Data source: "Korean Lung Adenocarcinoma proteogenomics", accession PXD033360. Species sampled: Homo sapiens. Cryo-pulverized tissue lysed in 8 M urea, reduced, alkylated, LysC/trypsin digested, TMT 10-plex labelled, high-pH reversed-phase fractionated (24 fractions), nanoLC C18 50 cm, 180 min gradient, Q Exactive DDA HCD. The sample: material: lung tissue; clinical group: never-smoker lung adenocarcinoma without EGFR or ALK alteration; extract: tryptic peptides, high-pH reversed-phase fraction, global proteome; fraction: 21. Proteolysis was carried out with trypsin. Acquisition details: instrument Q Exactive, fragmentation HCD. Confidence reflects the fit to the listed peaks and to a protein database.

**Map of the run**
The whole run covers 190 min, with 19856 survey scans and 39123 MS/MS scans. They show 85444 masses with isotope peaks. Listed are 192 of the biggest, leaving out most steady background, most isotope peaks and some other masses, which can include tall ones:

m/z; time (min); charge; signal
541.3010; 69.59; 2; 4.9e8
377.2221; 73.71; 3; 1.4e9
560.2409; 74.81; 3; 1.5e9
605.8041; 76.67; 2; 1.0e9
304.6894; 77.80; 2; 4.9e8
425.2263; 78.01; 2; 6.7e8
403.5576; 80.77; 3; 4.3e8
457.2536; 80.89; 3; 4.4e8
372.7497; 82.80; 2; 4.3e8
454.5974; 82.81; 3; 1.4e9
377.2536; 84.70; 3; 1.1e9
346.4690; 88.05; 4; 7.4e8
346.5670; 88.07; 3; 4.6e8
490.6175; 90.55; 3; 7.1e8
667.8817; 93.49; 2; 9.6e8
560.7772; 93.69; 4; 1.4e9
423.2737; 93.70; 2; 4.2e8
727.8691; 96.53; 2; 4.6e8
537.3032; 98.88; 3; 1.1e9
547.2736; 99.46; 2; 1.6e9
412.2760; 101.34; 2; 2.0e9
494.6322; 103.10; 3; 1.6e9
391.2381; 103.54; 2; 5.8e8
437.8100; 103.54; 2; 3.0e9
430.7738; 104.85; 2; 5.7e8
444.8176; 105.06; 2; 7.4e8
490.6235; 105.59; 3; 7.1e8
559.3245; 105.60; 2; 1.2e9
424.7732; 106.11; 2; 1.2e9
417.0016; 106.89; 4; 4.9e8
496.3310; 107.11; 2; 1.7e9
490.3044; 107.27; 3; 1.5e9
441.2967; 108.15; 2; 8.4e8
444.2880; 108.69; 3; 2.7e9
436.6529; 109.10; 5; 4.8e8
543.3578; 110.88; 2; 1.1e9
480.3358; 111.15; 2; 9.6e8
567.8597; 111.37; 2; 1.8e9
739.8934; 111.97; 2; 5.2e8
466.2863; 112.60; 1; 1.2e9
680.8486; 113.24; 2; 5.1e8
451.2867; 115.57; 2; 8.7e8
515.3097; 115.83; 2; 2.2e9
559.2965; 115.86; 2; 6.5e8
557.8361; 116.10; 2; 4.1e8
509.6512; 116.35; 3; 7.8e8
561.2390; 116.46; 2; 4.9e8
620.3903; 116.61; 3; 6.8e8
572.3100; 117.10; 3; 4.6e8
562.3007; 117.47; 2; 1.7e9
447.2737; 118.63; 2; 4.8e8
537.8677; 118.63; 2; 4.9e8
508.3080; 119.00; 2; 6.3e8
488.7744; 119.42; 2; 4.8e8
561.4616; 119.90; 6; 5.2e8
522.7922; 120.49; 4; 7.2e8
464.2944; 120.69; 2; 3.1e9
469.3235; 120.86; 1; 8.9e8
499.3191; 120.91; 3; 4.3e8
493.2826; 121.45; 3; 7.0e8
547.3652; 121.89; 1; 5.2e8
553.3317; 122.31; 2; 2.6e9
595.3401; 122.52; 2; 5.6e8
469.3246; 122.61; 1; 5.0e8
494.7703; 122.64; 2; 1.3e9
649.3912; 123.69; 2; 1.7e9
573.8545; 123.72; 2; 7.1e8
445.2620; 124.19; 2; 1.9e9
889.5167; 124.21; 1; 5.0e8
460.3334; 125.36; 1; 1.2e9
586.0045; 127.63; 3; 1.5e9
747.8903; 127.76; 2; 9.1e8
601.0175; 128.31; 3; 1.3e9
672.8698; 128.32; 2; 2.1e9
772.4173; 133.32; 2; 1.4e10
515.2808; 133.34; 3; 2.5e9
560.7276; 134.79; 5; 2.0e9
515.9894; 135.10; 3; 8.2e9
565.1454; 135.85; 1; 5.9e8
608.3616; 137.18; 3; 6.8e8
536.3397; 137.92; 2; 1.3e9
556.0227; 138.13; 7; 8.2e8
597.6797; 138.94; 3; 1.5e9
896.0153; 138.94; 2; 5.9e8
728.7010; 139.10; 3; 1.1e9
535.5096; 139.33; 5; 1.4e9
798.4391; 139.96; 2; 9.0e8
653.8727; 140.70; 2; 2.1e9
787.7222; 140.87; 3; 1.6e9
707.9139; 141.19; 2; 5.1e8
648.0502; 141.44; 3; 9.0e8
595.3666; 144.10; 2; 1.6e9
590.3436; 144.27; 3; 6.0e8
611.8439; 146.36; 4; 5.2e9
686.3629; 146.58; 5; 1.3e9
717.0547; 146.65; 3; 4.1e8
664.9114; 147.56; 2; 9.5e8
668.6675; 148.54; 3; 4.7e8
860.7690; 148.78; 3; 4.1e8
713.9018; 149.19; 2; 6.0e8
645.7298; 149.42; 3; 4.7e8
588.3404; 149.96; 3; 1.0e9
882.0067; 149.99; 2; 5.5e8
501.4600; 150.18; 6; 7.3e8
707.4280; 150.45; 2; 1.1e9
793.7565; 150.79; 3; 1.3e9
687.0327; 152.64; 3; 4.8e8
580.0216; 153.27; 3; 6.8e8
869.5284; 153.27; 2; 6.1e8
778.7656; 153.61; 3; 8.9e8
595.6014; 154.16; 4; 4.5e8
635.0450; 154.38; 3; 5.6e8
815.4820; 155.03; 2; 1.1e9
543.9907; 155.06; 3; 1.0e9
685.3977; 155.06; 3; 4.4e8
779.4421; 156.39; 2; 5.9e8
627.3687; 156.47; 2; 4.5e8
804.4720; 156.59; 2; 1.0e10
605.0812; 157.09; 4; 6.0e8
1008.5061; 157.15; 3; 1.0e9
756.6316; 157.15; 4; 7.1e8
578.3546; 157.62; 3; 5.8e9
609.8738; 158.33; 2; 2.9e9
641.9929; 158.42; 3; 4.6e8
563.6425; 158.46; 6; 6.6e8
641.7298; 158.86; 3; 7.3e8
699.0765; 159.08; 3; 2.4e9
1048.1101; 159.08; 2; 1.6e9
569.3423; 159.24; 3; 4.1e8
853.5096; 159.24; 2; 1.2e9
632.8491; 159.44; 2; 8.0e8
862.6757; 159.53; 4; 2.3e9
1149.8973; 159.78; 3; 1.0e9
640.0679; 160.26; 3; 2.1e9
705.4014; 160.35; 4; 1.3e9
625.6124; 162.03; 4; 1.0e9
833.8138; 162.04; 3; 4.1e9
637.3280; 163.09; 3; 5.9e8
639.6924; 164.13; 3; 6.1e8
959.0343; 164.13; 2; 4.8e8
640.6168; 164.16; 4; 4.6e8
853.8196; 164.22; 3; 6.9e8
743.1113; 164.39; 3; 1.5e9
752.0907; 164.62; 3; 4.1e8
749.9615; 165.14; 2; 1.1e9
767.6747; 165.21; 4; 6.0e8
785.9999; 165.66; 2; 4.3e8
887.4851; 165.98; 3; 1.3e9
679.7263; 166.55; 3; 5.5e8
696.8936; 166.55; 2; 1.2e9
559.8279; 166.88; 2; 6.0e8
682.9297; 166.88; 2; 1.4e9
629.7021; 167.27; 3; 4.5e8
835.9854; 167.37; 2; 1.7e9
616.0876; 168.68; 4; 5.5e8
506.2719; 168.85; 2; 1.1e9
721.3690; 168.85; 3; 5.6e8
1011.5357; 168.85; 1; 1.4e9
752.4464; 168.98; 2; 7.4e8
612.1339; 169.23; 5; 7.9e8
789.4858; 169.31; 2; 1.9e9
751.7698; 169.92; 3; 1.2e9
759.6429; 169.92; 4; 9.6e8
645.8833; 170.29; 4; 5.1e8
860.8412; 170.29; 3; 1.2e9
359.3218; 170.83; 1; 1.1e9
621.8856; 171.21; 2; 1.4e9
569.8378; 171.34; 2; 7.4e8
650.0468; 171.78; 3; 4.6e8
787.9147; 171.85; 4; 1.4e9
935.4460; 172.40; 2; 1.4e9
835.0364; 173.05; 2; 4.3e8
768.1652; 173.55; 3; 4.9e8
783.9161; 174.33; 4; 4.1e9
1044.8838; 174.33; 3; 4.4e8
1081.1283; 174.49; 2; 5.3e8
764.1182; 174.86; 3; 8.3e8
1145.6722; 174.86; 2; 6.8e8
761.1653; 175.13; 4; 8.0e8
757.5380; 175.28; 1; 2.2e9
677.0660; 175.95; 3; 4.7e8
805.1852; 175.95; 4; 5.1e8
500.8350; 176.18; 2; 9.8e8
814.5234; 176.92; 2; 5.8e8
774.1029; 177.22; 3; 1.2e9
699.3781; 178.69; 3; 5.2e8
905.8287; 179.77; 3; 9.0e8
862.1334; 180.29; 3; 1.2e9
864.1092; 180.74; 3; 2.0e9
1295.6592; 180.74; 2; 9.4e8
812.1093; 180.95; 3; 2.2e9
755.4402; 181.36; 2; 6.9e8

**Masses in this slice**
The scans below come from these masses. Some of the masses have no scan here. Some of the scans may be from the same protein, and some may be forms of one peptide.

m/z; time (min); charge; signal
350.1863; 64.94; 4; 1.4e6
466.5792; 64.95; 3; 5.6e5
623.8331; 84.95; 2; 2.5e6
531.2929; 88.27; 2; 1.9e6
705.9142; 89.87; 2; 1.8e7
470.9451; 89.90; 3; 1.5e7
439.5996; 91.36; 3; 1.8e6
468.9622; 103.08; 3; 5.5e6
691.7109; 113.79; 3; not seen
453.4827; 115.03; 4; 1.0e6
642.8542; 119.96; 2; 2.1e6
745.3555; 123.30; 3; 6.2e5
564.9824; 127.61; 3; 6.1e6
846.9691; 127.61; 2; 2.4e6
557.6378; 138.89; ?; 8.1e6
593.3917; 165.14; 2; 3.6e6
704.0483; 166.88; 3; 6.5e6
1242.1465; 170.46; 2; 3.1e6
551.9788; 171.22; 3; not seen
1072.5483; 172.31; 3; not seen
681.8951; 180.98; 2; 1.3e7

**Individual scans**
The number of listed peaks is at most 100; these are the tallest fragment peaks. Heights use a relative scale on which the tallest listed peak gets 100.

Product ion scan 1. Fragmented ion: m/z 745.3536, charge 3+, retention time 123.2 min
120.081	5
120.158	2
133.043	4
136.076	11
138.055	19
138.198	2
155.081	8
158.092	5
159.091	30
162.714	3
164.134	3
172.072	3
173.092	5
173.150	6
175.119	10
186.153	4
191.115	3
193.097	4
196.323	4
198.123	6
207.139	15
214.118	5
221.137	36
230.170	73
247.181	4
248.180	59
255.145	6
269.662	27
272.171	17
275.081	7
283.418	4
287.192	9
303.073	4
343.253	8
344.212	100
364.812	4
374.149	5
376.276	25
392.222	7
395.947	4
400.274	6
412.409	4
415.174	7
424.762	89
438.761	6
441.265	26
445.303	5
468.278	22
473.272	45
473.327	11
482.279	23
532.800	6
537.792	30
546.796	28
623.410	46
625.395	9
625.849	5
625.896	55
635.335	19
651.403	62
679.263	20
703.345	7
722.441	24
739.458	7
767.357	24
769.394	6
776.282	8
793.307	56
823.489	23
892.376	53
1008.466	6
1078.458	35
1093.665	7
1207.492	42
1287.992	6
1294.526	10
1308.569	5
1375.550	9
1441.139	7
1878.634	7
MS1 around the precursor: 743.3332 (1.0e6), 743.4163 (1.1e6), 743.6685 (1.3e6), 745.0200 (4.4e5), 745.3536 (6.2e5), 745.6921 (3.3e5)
Fragment assignments:
175.119	y1
272.171	y2
679.263	y5
793.307	y6
892.376	y7
1078.458	y8
1207.492	y9
1294.526	y10
287.192	b1
344.212	b2
441.265	b3
651.403	b5
722.441	b6
158.092	y1-17
255.145	y2-17
415.174	y3-17
776.282	y6-17
623.410	a5
374.149	int(VNC[+57.0215])
133.043	immonium C(cam)
159.091	immonium W
230.170	cleaved tag
Match: [+229.1629]-GGPPLAM[+15.9949]ASEWVNC[+57.0215]SC[+57.0215]PR
Confidence: fairly confident

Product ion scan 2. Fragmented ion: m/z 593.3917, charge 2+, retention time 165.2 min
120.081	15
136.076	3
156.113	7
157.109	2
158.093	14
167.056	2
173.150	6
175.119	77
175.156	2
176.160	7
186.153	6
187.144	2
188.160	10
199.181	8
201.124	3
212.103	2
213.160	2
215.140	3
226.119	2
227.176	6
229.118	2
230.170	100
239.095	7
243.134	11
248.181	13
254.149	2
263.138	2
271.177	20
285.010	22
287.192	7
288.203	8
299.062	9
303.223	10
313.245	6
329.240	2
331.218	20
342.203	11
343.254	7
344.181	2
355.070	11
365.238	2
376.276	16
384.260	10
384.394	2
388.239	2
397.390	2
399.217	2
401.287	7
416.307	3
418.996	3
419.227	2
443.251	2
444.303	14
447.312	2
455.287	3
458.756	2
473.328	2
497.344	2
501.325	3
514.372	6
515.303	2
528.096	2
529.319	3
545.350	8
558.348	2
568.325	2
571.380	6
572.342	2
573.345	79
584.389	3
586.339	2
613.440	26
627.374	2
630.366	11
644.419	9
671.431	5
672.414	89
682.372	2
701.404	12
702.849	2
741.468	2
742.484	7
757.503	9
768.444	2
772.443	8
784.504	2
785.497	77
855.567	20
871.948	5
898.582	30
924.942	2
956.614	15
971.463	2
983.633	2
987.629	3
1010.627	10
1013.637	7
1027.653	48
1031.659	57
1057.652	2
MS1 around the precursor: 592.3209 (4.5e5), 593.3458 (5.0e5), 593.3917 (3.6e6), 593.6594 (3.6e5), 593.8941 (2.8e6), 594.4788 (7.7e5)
Fragment assignments:
175.119	y1
288.203	y2
401.287	y3
514.372	y4
613.440	y5
742.484	y6
855.567	y7
331.218	b1
444.303	b2
573.345	b3
672.414	b4
785.497	b5
898.582	b6
157.109	y1-18
158.093	y1-17
271.177	y2-17
384.260	y3-17
497.344	y4-17
303.223	a1
416.307	a2
545.350	a3
644.419	a4
757.503	a5
584.389	parent-18^2+
199.181	int(LL-28)
201.124	int(EV-28)
213.160	int(VL)
215.140	int(LE-28)
227.176	int(LL)
229.118	int(EV)
243.134	int(LE)
342.203	int(LEV)
455.287	int(LEVL)
230.170	cleaved tag
Match: [+229.1629]-TLEVLLLR
Confidence: confident

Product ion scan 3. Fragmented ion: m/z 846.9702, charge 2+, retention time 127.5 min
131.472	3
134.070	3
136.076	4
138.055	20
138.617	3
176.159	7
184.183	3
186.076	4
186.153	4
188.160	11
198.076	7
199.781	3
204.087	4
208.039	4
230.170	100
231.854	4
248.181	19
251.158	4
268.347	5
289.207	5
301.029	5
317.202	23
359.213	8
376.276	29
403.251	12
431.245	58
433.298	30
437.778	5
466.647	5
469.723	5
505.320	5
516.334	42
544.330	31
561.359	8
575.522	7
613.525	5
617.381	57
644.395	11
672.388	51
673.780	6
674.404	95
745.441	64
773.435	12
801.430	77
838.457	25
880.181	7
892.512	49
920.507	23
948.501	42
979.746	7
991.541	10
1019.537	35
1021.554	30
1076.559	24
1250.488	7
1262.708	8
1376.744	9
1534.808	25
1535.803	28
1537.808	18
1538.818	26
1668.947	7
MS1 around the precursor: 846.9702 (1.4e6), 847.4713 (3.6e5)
Fragment assignments:
376.276	y1
433.298	y2
617.381	y4
674.404	y5
745.441	y6
892.512	y7
1021.554	y8
1376.744	y11
317.202	b1
431.245	b2
544.330	b3
672.388	b4
801.430	b5
948.501	b6
1019.537	b7
1076.559	b8
289.207	a1
403.251	a2
516.334	a3
644.395	a4
773.435	a5
920.507	a6
991.541	a7
838.457	parent-17^2+
230.170	cleaved tag
Match: [+229.1629]-SNLQEFAGPSGK[+229.1629]
Confidence: confident

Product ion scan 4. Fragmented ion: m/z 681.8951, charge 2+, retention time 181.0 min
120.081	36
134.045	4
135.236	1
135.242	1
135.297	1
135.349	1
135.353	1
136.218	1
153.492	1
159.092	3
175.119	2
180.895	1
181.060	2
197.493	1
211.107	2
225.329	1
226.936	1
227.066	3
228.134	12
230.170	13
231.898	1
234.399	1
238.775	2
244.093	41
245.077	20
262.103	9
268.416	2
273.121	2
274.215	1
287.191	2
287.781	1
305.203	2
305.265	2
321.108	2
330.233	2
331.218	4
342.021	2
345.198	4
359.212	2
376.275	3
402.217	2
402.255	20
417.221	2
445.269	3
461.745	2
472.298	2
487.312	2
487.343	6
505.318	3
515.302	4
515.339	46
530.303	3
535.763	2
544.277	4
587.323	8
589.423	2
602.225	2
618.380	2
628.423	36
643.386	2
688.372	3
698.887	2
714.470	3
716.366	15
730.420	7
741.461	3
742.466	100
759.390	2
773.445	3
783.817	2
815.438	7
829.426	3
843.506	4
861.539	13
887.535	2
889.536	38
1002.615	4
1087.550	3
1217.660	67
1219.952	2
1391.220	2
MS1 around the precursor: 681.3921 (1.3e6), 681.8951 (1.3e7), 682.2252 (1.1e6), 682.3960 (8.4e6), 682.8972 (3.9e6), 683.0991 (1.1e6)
Fragment assignments:
134.045	y1
262.103	y2
331.218	b1
402.255	b2
515.339	b3
628.423	b4
742.466	b5
889.536	b6
1002.615	b7
244.093	y2-18
245.077	y2-17
487.343	a3
714.470	a5
861.539	a6
228.134	int(IN)
120.081	immonium F
230.170	cleaved tag
Match: [+229.1629]-TALINFLVQD
Confidence: confident

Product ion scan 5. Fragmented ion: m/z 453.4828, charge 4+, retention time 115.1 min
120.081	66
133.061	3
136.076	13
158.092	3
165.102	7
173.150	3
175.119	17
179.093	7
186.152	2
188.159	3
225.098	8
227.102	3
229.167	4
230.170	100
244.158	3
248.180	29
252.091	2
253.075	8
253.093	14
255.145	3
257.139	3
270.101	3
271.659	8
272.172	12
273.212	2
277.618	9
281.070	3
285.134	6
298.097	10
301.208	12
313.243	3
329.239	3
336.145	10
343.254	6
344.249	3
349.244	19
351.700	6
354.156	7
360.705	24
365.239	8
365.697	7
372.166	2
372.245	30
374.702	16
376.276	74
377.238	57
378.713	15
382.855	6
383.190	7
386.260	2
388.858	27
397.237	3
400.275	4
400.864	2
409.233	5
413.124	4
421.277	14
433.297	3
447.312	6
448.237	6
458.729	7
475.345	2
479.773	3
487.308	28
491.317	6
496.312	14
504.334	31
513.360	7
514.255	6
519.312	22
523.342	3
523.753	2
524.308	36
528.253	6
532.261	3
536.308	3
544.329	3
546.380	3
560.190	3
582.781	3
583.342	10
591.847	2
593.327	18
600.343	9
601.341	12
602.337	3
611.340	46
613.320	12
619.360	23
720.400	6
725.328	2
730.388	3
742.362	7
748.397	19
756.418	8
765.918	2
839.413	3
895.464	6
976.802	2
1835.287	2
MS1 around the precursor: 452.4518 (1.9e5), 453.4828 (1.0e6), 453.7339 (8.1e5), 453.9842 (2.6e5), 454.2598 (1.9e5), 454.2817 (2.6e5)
Fragment assignments:
376.276	y1
504.334	y2
619.360	y3
756.418	y4
378.713	y4^2+
458.729	y5^2+
532.261	y6^2+
400.864	y7^3+
377.238	b1
524.308	b2
611.340	b3
748.397	b4
374.702	b4^2+
895.464	b5
448.237	b5^2+
528.253	b6^2+
487.308	y2-17
244.158	y2-17^2+
602.337	y3-17
523.753	y6-17^2+
593.327	b3-18
730.388	b4-18
365.697	b4-18^2+
349.244	a1
496.312	a2
583.342	a3
720.400	a4
225.098	int(SH)
253.093	int(HD)
257.139	int(HF-28)
270.101	int(C[+57.0215]H-28)
285.134	int(HF)
298.097	int(C[+57.0215]H)
354.156	int(FSH-18)
372.166	int(FSH)
413.124	int(C[+57.0215]HD)
560.190	int(FC[+57.0215]HD)
120.081	immonium F
230.170	cleaved tag
Match: [+229.1629]-FFSHFC[+57.0215]HDQK[+229.1629]
Confidence: confident

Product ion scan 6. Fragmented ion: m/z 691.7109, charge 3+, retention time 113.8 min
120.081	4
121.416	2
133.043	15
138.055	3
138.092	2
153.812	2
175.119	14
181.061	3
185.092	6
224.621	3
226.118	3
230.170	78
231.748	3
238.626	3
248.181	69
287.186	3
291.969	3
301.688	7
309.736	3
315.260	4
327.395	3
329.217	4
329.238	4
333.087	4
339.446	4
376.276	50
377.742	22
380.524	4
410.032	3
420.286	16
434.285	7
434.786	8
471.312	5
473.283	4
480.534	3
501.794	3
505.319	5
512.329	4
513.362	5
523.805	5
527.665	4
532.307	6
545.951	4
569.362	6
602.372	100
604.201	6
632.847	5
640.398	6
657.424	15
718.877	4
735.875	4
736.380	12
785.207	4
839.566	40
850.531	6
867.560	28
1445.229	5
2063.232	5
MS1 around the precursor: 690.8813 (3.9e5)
Fragment assignments:
376.276	y1
505.319	y2
602.372	y3
301.688	y3^2+
657.424	b4
329.217	b4^2+
377.742	b5^2+
867.560	b6
434.285	b6^2+
569.362	b3-17
640.398	b4-17
850.531	b6-17
839.566	a6
333.087	int(C[+57.0215]GD)
604.201	int(PSSC[+57.0215]GD)
133.043	immonium C(cam)
230.170	cleaved tag
434.786	b6^2+ 13C
Match: [+229.1629]-RLSAPLPSSC[+57.0215]GDPEK[+229.1629] as its M+1 isotope
Confidence: fairly confident

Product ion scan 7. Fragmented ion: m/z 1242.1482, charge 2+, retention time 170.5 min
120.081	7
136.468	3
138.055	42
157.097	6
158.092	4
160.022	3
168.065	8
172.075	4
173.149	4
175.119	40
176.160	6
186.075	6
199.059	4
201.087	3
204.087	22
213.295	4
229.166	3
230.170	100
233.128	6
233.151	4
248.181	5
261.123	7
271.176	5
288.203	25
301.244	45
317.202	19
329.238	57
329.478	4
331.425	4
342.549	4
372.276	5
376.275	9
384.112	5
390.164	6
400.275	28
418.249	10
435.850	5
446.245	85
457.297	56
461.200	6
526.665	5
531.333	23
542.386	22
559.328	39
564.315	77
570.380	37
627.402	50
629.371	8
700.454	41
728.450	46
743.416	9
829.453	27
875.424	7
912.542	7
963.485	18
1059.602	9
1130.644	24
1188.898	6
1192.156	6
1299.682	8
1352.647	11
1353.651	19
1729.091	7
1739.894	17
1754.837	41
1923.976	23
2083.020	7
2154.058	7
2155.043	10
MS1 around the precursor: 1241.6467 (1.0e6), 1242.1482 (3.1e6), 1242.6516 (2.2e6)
Fragment assignments:
175.119	y1
288.203	y2
564.315	y4
963.485	y8
1352.647	y11
1754.837	y15
2083.020	y19
2154.058	y20
329.238	b1
400.275	b2
457.297	b3
570.380	b4
627.402	b5
728.450	b6
912.542	b8
1059.602	b9
1130.644	b10
158.092	y1-17
271.176	y2-17
875.424	y7-17
301.244	a1
372.276	a2
542.386	a4
700.454	a6
201.087	int(EA)
233.128	int(PY-28)
261.123	int(PY)
390.164	int(PYE)
461.200	int(APYE)
120.081	immonium F
230.170	cleaved tag
1353.651	y11 13C
Match: [+229.1629]-VAGLGTPSFAPYEANVDFEIR as its M+1 isotope
Confidence: confident

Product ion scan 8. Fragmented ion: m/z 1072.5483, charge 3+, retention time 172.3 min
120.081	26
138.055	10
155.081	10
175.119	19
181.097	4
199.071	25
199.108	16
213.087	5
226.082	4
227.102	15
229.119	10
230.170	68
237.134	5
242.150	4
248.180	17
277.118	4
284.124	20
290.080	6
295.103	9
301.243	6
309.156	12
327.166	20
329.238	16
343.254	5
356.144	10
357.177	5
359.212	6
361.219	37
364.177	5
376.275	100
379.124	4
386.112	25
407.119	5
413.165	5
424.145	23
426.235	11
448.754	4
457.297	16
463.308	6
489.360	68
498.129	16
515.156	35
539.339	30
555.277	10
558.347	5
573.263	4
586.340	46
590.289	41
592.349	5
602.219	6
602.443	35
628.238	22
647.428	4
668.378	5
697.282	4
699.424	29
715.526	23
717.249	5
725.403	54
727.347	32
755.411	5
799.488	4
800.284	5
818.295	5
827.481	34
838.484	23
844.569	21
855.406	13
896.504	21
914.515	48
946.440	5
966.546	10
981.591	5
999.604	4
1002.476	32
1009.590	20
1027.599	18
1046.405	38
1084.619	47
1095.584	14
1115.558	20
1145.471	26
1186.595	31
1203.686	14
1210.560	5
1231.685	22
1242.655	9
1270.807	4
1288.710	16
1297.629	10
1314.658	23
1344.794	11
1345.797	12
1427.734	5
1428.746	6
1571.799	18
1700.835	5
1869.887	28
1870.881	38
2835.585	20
Fragment assignments:
175.119	y1
361.219	y3
590.289	y6
727.347	y7
364.177	y7^2+
855.406	y8
1002.476	y9
1115.558	y10
1186.595	y11
1314.658	y12
1427.734	y13
1571.799	y15
1700.835	y16
329.238	b1
457.297	b2
586.340	b3
699.424	b4
827.481	b5
914.515	b6
1027.599	b7
1084.619	b8
1231.685	b9
1288.710	b10
573.263	y6-17
1297.629	y12-17
896.504	b6-18
1009.590	b7-18
301.243	a1
558.347	a3
799.488	a5
999.604	a7
1203.686	a9
284.124	int(GPE)
356.144	int(PEE)
413.165	int(GPEE)
120.081	immonium F
230.170	cleaved tag
1428.746	y13 13C
Match: [+229.1629]-VQELQSLGFGPEEGSLQALFQHGGDVSR as its M+1 isotope
Confidence: confident

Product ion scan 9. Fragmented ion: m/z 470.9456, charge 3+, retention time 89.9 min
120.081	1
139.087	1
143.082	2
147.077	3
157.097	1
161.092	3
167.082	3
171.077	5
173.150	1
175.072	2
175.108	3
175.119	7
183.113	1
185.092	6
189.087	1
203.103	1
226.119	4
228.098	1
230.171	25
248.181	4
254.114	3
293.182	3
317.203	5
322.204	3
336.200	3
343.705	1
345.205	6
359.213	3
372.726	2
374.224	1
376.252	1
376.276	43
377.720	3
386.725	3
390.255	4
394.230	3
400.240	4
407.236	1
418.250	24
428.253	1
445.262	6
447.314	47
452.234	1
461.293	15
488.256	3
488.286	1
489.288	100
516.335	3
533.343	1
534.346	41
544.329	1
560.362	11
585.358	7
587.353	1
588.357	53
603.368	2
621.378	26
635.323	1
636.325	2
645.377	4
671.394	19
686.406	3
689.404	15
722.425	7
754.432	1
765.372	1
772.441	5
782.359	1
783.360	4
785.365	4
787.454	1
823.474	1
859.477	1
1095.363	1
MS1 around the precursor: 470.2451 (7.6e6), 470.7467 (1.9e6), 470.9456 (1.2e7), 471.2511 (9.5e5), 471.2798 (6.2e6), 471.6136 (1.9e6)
Fragment assignments:
376.276	y1
447.314	y2
534.346	y3
621.378	y4
722.425	y5
823.474	y6
317.203	b1
418.250	b2
489.288	b3
588.357	b4
689.404	b5
516.335	y3-18
603.368	y4-18
488.286	y8-18^2+
400.240	b2-18
671.394	b5-18
772.441	b6-18
859.477	b7-18
390.255	a2
461.293	a3
560.362	a4
147.077	int(SS-28)
161.092	int(TS-28)
171.077	int(TS-18)
175.072	int(SS)
175.108	int(TT-28)
185.092	int(TT-18)
189.087	int(TS)
203.103	int(TT)
230.171	cleaved tag
Match: [+229.1629]-STAVTTSSAK[+229.1629]
Confidence: confident

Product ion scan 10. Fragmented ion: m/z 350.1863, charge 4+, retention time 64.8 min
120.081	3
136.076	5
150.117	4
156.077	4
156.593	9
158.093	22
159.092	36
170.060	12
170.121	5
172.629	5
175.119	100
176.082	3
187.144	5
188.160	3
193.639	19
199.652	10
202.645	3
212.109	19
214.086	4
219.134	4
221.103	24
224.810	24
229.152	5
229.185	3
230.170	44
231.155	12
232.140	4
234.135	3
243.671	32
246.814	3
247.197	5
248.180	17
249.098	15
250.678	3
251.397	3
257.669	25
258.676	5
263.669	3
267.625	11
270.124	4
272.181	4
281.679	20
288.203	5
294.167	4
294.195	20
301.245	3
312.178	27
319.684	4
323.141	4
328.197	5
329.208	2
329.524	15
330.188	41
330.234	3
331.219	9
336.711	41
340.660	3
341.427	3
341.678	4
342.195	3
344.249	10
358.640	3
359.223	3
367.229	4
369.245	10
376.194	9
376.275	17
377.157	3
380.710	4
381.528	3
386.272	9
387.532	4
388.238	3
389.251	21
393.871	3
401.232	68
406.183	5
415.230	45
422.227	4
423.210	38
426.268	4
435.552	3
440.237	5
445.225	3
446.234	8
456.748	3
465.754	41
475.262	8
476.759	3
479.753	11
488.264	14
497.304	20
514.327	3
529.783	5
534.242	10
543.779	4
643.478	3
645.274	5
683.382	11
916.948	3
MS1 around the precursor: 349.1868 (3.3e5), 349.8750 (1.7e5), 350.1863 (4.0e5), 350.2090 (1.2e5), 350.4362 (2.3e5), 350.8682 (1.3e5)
Fragment assignments:
175.119	y1
312.178	y2
156.593	y2^2+
440.237	y3
386.272	b1
193.639	b1^2+
514.327	b2
257.669	b2^2+
415.230	b4^2+
479.753	b5^2+
543.779	b6^2+
158.093	y1-17
294.167	y2-18
422.227	y3-18
423.210	y3-17
212.109	y3-17^2+
340.660	y5-18^2+
497.304	b2-17
683.382	b3-17
342.195	b3-17^2+
159.092	immonium W
230.170	cleaved tag
Match: [+229.1629]-RQWEEQHR
Confidence: confident

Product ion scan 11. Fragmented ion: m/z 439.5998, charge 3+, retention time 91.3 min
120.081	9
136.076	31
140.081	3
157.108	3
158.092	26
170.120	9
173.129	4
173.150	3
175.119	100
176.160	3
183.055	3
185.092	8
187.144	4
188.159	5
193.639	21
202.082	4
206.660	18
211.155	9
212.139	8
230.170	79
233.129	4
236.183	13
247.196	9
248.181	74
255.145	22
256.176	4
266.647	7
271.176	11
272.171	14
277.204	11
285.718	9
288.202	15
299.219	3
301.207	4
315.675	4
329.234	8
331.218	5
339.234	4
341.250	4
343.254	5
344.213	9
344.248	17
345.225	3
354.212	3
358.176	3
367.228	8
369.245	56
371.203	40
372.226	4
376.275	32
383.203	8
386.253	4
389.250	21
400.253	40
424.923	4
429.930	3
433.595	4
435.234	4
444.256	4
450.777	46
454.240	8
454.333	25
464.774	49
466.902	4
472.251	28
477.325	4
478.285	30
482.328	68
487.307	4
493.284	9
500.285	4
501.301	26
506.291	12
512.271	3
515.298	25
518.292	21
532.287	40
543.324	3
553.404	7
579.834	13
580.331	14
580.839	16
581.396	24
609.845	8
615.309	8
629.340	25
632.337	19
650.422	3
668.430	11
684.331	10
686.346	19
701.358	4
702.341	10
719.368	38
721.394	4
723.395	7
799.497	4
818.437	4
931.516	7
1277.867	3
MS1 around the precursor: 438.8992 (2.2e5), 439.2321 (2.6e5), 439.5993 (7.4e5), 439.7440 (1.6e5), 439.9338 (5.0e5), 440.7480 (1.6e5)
Fragment assignments:
175.119	y1
288.202	y2
389.250	y3
518.292	y4
632.337	y5
719.368	y6
818.437	y7
931.516	y8
193.639	b1^2+
799.497	b5
400.253	b5^2+
464.774	b6^2+
515.298	b7^2+
157.108	y1-18
158.092	y1-17
271.176	y2-17
372.226	y3-17
500.285	y4-18
615.309	y5-17
701.358	y6-18
702.341	y6-17
482.328	b2-17
581.396	b3-17
668.430	b4-17
506.291	b7-18^2+
433.595	parent-18^3+
230.170	cleaved tag
Match: [+229.1629]-RLVSNETLR
Confidence: confident

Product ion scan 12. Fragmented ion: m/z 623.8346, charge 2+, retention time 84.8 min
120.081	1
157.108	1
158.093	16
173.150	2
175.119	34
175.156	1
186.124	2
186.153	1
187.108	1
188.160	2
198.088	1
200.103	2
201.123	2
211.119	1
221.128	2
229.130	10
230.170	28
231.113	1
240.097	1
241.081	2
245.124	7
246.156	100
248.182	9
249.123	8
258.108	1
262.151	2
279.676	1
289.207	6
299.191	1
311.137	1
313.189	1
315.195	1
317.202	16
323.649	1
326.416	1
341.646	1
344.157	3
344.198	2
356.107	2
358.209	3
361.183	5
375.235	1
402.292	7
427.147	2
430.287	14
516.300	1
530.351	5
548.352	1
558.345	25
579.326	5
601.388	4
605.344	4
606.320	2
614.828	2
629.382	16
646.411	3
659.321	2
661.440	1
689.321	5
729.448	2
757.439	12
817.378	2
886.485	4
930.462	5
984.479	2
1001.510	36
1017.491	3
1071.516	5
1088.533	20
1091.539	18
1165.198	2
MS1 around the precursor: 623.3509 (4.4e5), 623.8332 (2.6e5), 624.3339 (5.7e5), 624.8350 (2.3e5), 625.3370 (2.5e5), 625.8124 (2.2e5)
Fragment assignments:
175.119	y1
246.156	y2
361.183	y3
689.321	y6
817.378	y7
930.462	y8
317.202	b1
430.287	b2
558.345	b3
629.382	b4
757.439	b5
886.485	b6
1001.510	b7
157.108	y1-18
158.093	y1-17
229.130	y2-17
344.157	y3-17
984.479	b7-17
289.207	a1
402.292	a2
530.351	a3
601.388	a4
729.448	a5
614.828	parent-18^2+
200.103	int(QA)
240.097	int(QE-18)
258.108	int(QE)
313.189	int(LQA)
230.170	cleaved tag
Match: [+229.1629]-SLQAQEDAR
Confidence: confident

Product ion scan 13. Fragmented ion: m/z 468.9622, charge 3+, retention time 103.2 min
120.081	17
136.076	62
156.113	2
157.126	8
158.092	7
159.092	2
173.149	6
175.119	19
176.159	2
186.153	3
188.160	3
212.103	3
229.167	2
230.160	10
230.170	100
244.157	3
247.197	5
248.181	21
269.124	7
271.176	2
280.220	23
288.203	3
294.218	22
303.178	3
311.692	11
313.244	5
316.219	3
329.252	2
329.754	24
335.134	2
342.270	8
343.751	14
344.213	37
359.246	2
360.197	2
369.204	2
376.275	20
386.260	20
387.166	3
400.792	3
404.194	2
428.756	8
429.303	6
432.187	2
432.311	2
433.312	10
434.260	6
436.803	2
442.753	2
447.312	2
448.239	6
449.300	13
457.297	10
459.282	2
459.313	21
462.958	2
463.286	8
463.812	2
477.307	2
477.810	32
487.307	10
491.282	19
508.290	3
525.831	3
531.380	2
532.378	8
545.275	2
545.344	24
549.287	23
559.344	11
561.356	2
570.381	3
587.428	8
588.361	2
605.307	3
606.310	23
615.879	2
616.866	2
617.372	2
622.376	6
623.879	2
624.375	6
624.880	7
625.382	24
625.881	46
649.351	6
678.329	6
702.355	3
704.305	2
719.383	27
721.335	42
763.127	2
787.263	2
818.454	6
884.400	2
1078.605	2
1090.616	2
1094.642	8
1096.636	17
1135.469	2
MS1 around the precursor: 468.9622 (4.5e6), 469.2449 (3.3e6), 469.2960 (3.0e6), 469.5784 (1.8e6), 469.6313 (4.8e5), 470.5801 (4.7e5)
Fragment assignments:
175.119	y1
288.203	y2
508.290	y4
719.383	y6
360.197	y6^2+
818.454	y7
587.428	b1
294.218	b1^2+
343.751	b2^2+
449.300	b4^2+
477.810	b5^2+
559.344	b6^2+
615.879	b7^2+
158.092	y1-17
271.176	y2-17
605.307	y5-17
702.355	y6-17
462.958	parent-18^3+
463.286	parent-17^3+
269.124	int(PNG)
335.134	int(NGY)
432.187	int(PNGY)
545.275	int(PNGYL)
136.076	immonium Y
230.170	cleaved tag
Match: [+229.1629]-K[+229.1629]VPNGYLR
Confidence: confident

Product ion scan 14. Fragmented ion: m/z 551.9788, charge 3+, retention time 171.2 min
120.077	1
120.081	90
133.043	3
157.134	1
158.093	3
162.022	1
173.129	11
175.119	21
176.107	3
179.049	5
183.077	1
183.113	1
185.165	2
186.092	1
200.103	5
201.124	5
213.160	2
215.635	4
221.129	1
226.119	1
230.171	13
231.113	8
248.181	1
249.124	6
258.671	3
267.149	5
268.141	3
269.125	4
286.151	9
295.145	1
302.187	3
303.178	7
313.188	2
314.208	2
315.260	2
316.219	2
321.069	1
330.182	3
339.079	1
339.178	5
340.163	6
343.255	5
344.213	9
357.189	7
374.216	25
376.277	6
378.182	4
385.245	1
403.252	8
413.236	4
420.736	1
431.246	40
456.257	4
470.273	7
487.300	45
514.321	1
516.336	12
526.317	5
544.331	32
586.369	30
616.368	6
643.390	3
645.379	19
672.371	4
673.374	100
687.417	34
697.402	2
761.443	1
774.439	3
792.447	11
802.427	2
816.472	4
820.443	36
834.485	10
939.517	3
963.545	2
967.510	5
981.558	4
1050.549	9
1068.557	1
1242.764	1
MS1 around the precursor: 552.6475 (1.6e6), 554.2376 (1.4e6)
Fragment assignments:
175.119	y1
303.178	y2
374.216	y3
487.300	y4
586.369	y5
687.417	y6
834.485	y7
981.558	y8
344.213	b1
431.246	b2
544.331	b3
673.374	b4
820.443	b5
967.510	b6
1068.557	b7
158.093	y1-17
286.151	y2-17
357.189	y3-17
470.273	y4-17
816.472	y7-18
963.545	y8-18
413.236	b2-18
526.317	b3-18
802.427	b5-18
1050.549	b7-18
316.219	a1
403.252	a2
516.336	a3
645.379	a4
792.447	a5
939.517	a6
173.129	int(SL-28)
183.113	int(SL-18)
185.165	int(VL-28)
200.103	int(AQ)
201.124	int(SL)
213.160	int(VL)
221.129	int(FT-28)
231.113	int(FT-18)
249.124	int(FT)
267.149	int(FF-28)
295.145	int(FF)
313.188	int(LAQ)
314.208	int(TVL)
385.245	int(TVLA)
120.081	immonium F
230.171	cleaved tag
Match: [+229.1629]-NSLEFFTVLAQR
Confidence: confident

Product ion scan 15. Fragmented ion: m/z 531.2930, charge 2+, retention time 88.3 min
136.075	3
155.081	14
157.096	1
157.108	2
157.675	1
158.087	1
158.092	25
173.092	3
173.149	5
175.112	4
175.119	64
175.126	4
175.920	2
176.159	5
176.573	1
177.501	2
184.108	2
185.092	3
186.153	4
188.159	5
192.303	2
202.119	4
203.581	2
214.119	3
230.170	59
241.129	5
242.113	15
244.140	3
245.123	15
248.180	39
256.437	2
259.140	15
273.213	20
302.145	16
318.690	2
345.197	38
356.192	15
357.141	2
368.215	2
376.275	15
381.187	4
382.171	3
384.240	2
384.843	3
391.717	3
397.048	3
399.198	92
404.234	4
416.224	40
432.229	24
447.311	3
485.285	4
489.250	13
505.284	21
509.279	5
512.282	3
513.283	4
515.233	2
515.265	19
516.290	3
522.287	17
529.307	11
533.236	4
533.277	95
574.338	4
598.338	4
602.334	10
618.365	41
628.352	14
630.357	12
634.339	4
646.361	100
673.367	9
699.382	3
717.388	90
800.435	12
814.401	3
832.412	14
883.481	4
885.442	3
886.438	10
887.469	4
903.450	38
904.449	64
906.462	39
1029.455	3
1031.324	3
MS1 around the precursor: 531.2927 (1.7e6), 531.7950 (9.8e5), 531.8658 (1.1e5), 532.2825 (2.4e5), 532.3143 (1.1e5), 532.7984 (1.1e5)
Fragment assignments:
175.119	y1
416.224	y4
529.307	y5
630.357	y6
717.388	y7
345.197	b1
432.229	b2
533.277	b3
646.361	b4
800.435	b6
887.469	b7
157.108	y1-18
158.092	y1-17
244.140	y2-18
245.123	y2-17
302.145	y3-17
399.198	y4-17
512.282	y5-17
699.382	y7-18
515.265	b3-18
628.352	b4-18
404.234	a2
505.284	a3
618.365	a4
522.287	parent-18^2+
155.081	int(PG)
242.113	int(PGS)
230.170	cleaved tag
Match: [+229.1629]-DSTLPGSR
Confidence: confident

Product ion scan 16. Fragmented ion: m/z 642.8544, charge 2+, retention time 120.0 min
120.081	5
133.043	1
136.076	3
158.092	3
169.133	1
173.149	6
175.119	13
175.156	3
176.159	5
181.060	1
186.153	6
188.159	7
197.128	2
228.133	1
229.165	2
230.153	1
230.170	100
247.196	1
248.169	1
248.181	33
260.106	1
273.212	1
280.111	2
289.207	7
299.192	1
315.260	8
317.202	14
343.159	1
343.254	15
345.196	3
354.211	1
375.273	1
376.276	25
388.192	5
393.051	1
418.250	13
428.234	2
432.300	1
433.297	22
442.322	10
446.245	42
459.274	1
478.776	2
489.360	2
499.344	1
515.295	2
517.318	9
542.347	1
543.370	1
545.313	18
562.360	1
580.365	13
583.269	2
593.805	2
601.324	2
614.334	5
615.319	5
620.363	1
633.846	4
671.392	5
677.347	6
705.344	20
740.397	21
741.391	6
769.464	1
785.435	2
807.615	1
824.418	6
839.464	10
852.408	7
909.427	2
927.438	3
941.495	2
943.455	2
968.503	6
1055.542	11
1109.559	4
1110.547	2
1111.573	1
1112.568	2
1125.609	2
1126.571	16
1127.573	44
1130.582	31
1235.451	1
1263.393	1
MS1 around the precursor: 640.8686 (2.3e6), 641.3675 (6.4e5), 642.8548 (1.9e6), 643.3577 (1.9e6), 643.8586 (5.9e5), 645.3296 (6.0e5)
Fragment assignments:
376.276	y1
433.297	y2
580.365	y3
740.397	y4
839.464	y5
968.503	y6
317.202	b1
446.245	b2
545.313	b3
705.344	b4
852.408	b5
909.427	b6
428.234	b2-18
289.207	a1
418.250	a2
517.318	a3
677.347	a4
824.418	a5
633.846	parent-18^2+
120.081	immonium F
133.043	immonium C(cam)
230.170	cleaved tag
Match: [+229.1629]-SEVC[+57.0215]FGK[+229.1629]
Confidence: confident

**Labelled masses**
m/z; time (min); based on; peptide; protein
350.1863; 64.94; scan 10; [+229.1629]-RQWEEQHR; RNF31
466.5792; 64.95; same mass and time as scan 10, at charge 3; [+229.1629]-RQWEEQHR; RNF31
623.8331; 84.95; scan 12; [+229.1629]-SLQAQEDAR; SPATA18
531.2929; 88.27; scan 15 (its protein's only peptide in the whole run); [+229.1629]-DSTLPGSR; PTGFRN (rests on one peptide)
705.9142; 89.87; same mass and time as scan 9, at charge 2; [+229.1629]-STAVTTSSAK[+229.1629]; RALY
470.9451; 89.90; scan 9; [+229.1629]-STAVTTSSAK[+229.1629]; RALY
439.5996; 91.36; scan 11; [+229.1629]-RLVSNETLR; SPATA18
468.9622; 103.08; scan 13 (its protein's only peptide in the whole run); [+229.1629]-K[+229.1629]VPNGYLR; ACP5 (rests on one peptide)
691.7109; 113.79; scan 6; [+229.1629]-RLSAPLPSSC[+57.0215]GDPEK[+229.1629] as its M+1 isotope; RNF31
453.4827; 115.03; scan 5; [+229.1629]-FFSHFC[+57.0215]HDQK[+229.1629]; LARS2
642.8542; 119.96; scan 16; [+229.1629]-SEVC[+57.0215]FGK[+229.1629]; GNL3
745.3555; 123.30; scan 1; [+229.1629]-GGPPLAM[+15.9949]ASEWVNC[+57.0215]SC[+57.0215]PR; LARS2
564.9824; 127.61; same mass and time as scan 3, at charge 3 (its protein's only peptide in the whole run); [+229.1629]-SNLQEFAGPSGK[+229.1629]; TMT1A (rests on one peptide)
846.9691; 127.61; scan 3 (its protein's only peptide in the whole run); [+229.1629]-SNLQEFAGPSGK[+229.1629]; TMT1A (rests on one peptide)
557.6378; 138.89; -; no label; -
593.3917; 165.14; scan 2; [+229.1629]-TLEVLLLR; RNF31
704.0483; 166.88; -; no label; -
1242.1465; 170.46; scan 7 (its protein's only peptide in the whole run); [+229.1629]-VAGLGTPSFAPYEANVDFEIR as its M+1 isotope; POLD1 (rests on one peptide)
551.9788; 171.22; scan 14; [+229.1629]-NSLEFFTVLAQR; GNL3
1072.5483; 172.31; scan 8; [+229.1629]-VQELQSLGFGPEEGSLQALFQHGGDVSR as its M+1 isotope; RNF31
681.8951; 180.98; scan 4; [+229.1629]-TALINFLVQD; LARS2

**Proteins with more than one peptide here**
- Scans 1, 4 and 5: 3 peptides of Leucine--tRNA ligase, mitochondrial (LARS2, Q15031). These scans cover residues 491-508, 573-582 and 894-903 of its 903 residues.
- Scans 2, 6, 8 and 10: 4 peptides of E3 ubiquitin-protein ligase RNF31 (RNF31, Q96EP0). These scans cover residues 150-157, 464-478, 580-607 and 830-837 of its 1072 residues.
- Scans 11 and 12: 2 peptides of Mitochondria-eating protein (SPATA18, Q8TC71). These scans cover residues 7-15 and 176-184 of its 538 residues.
- Scans 14 and 16: 2 peptides of Guanine nucleotide-binding protein-like 3 (GNL3, Q9BVP2). These scans cover residues 231-237 and 360-371 of its 549 residues.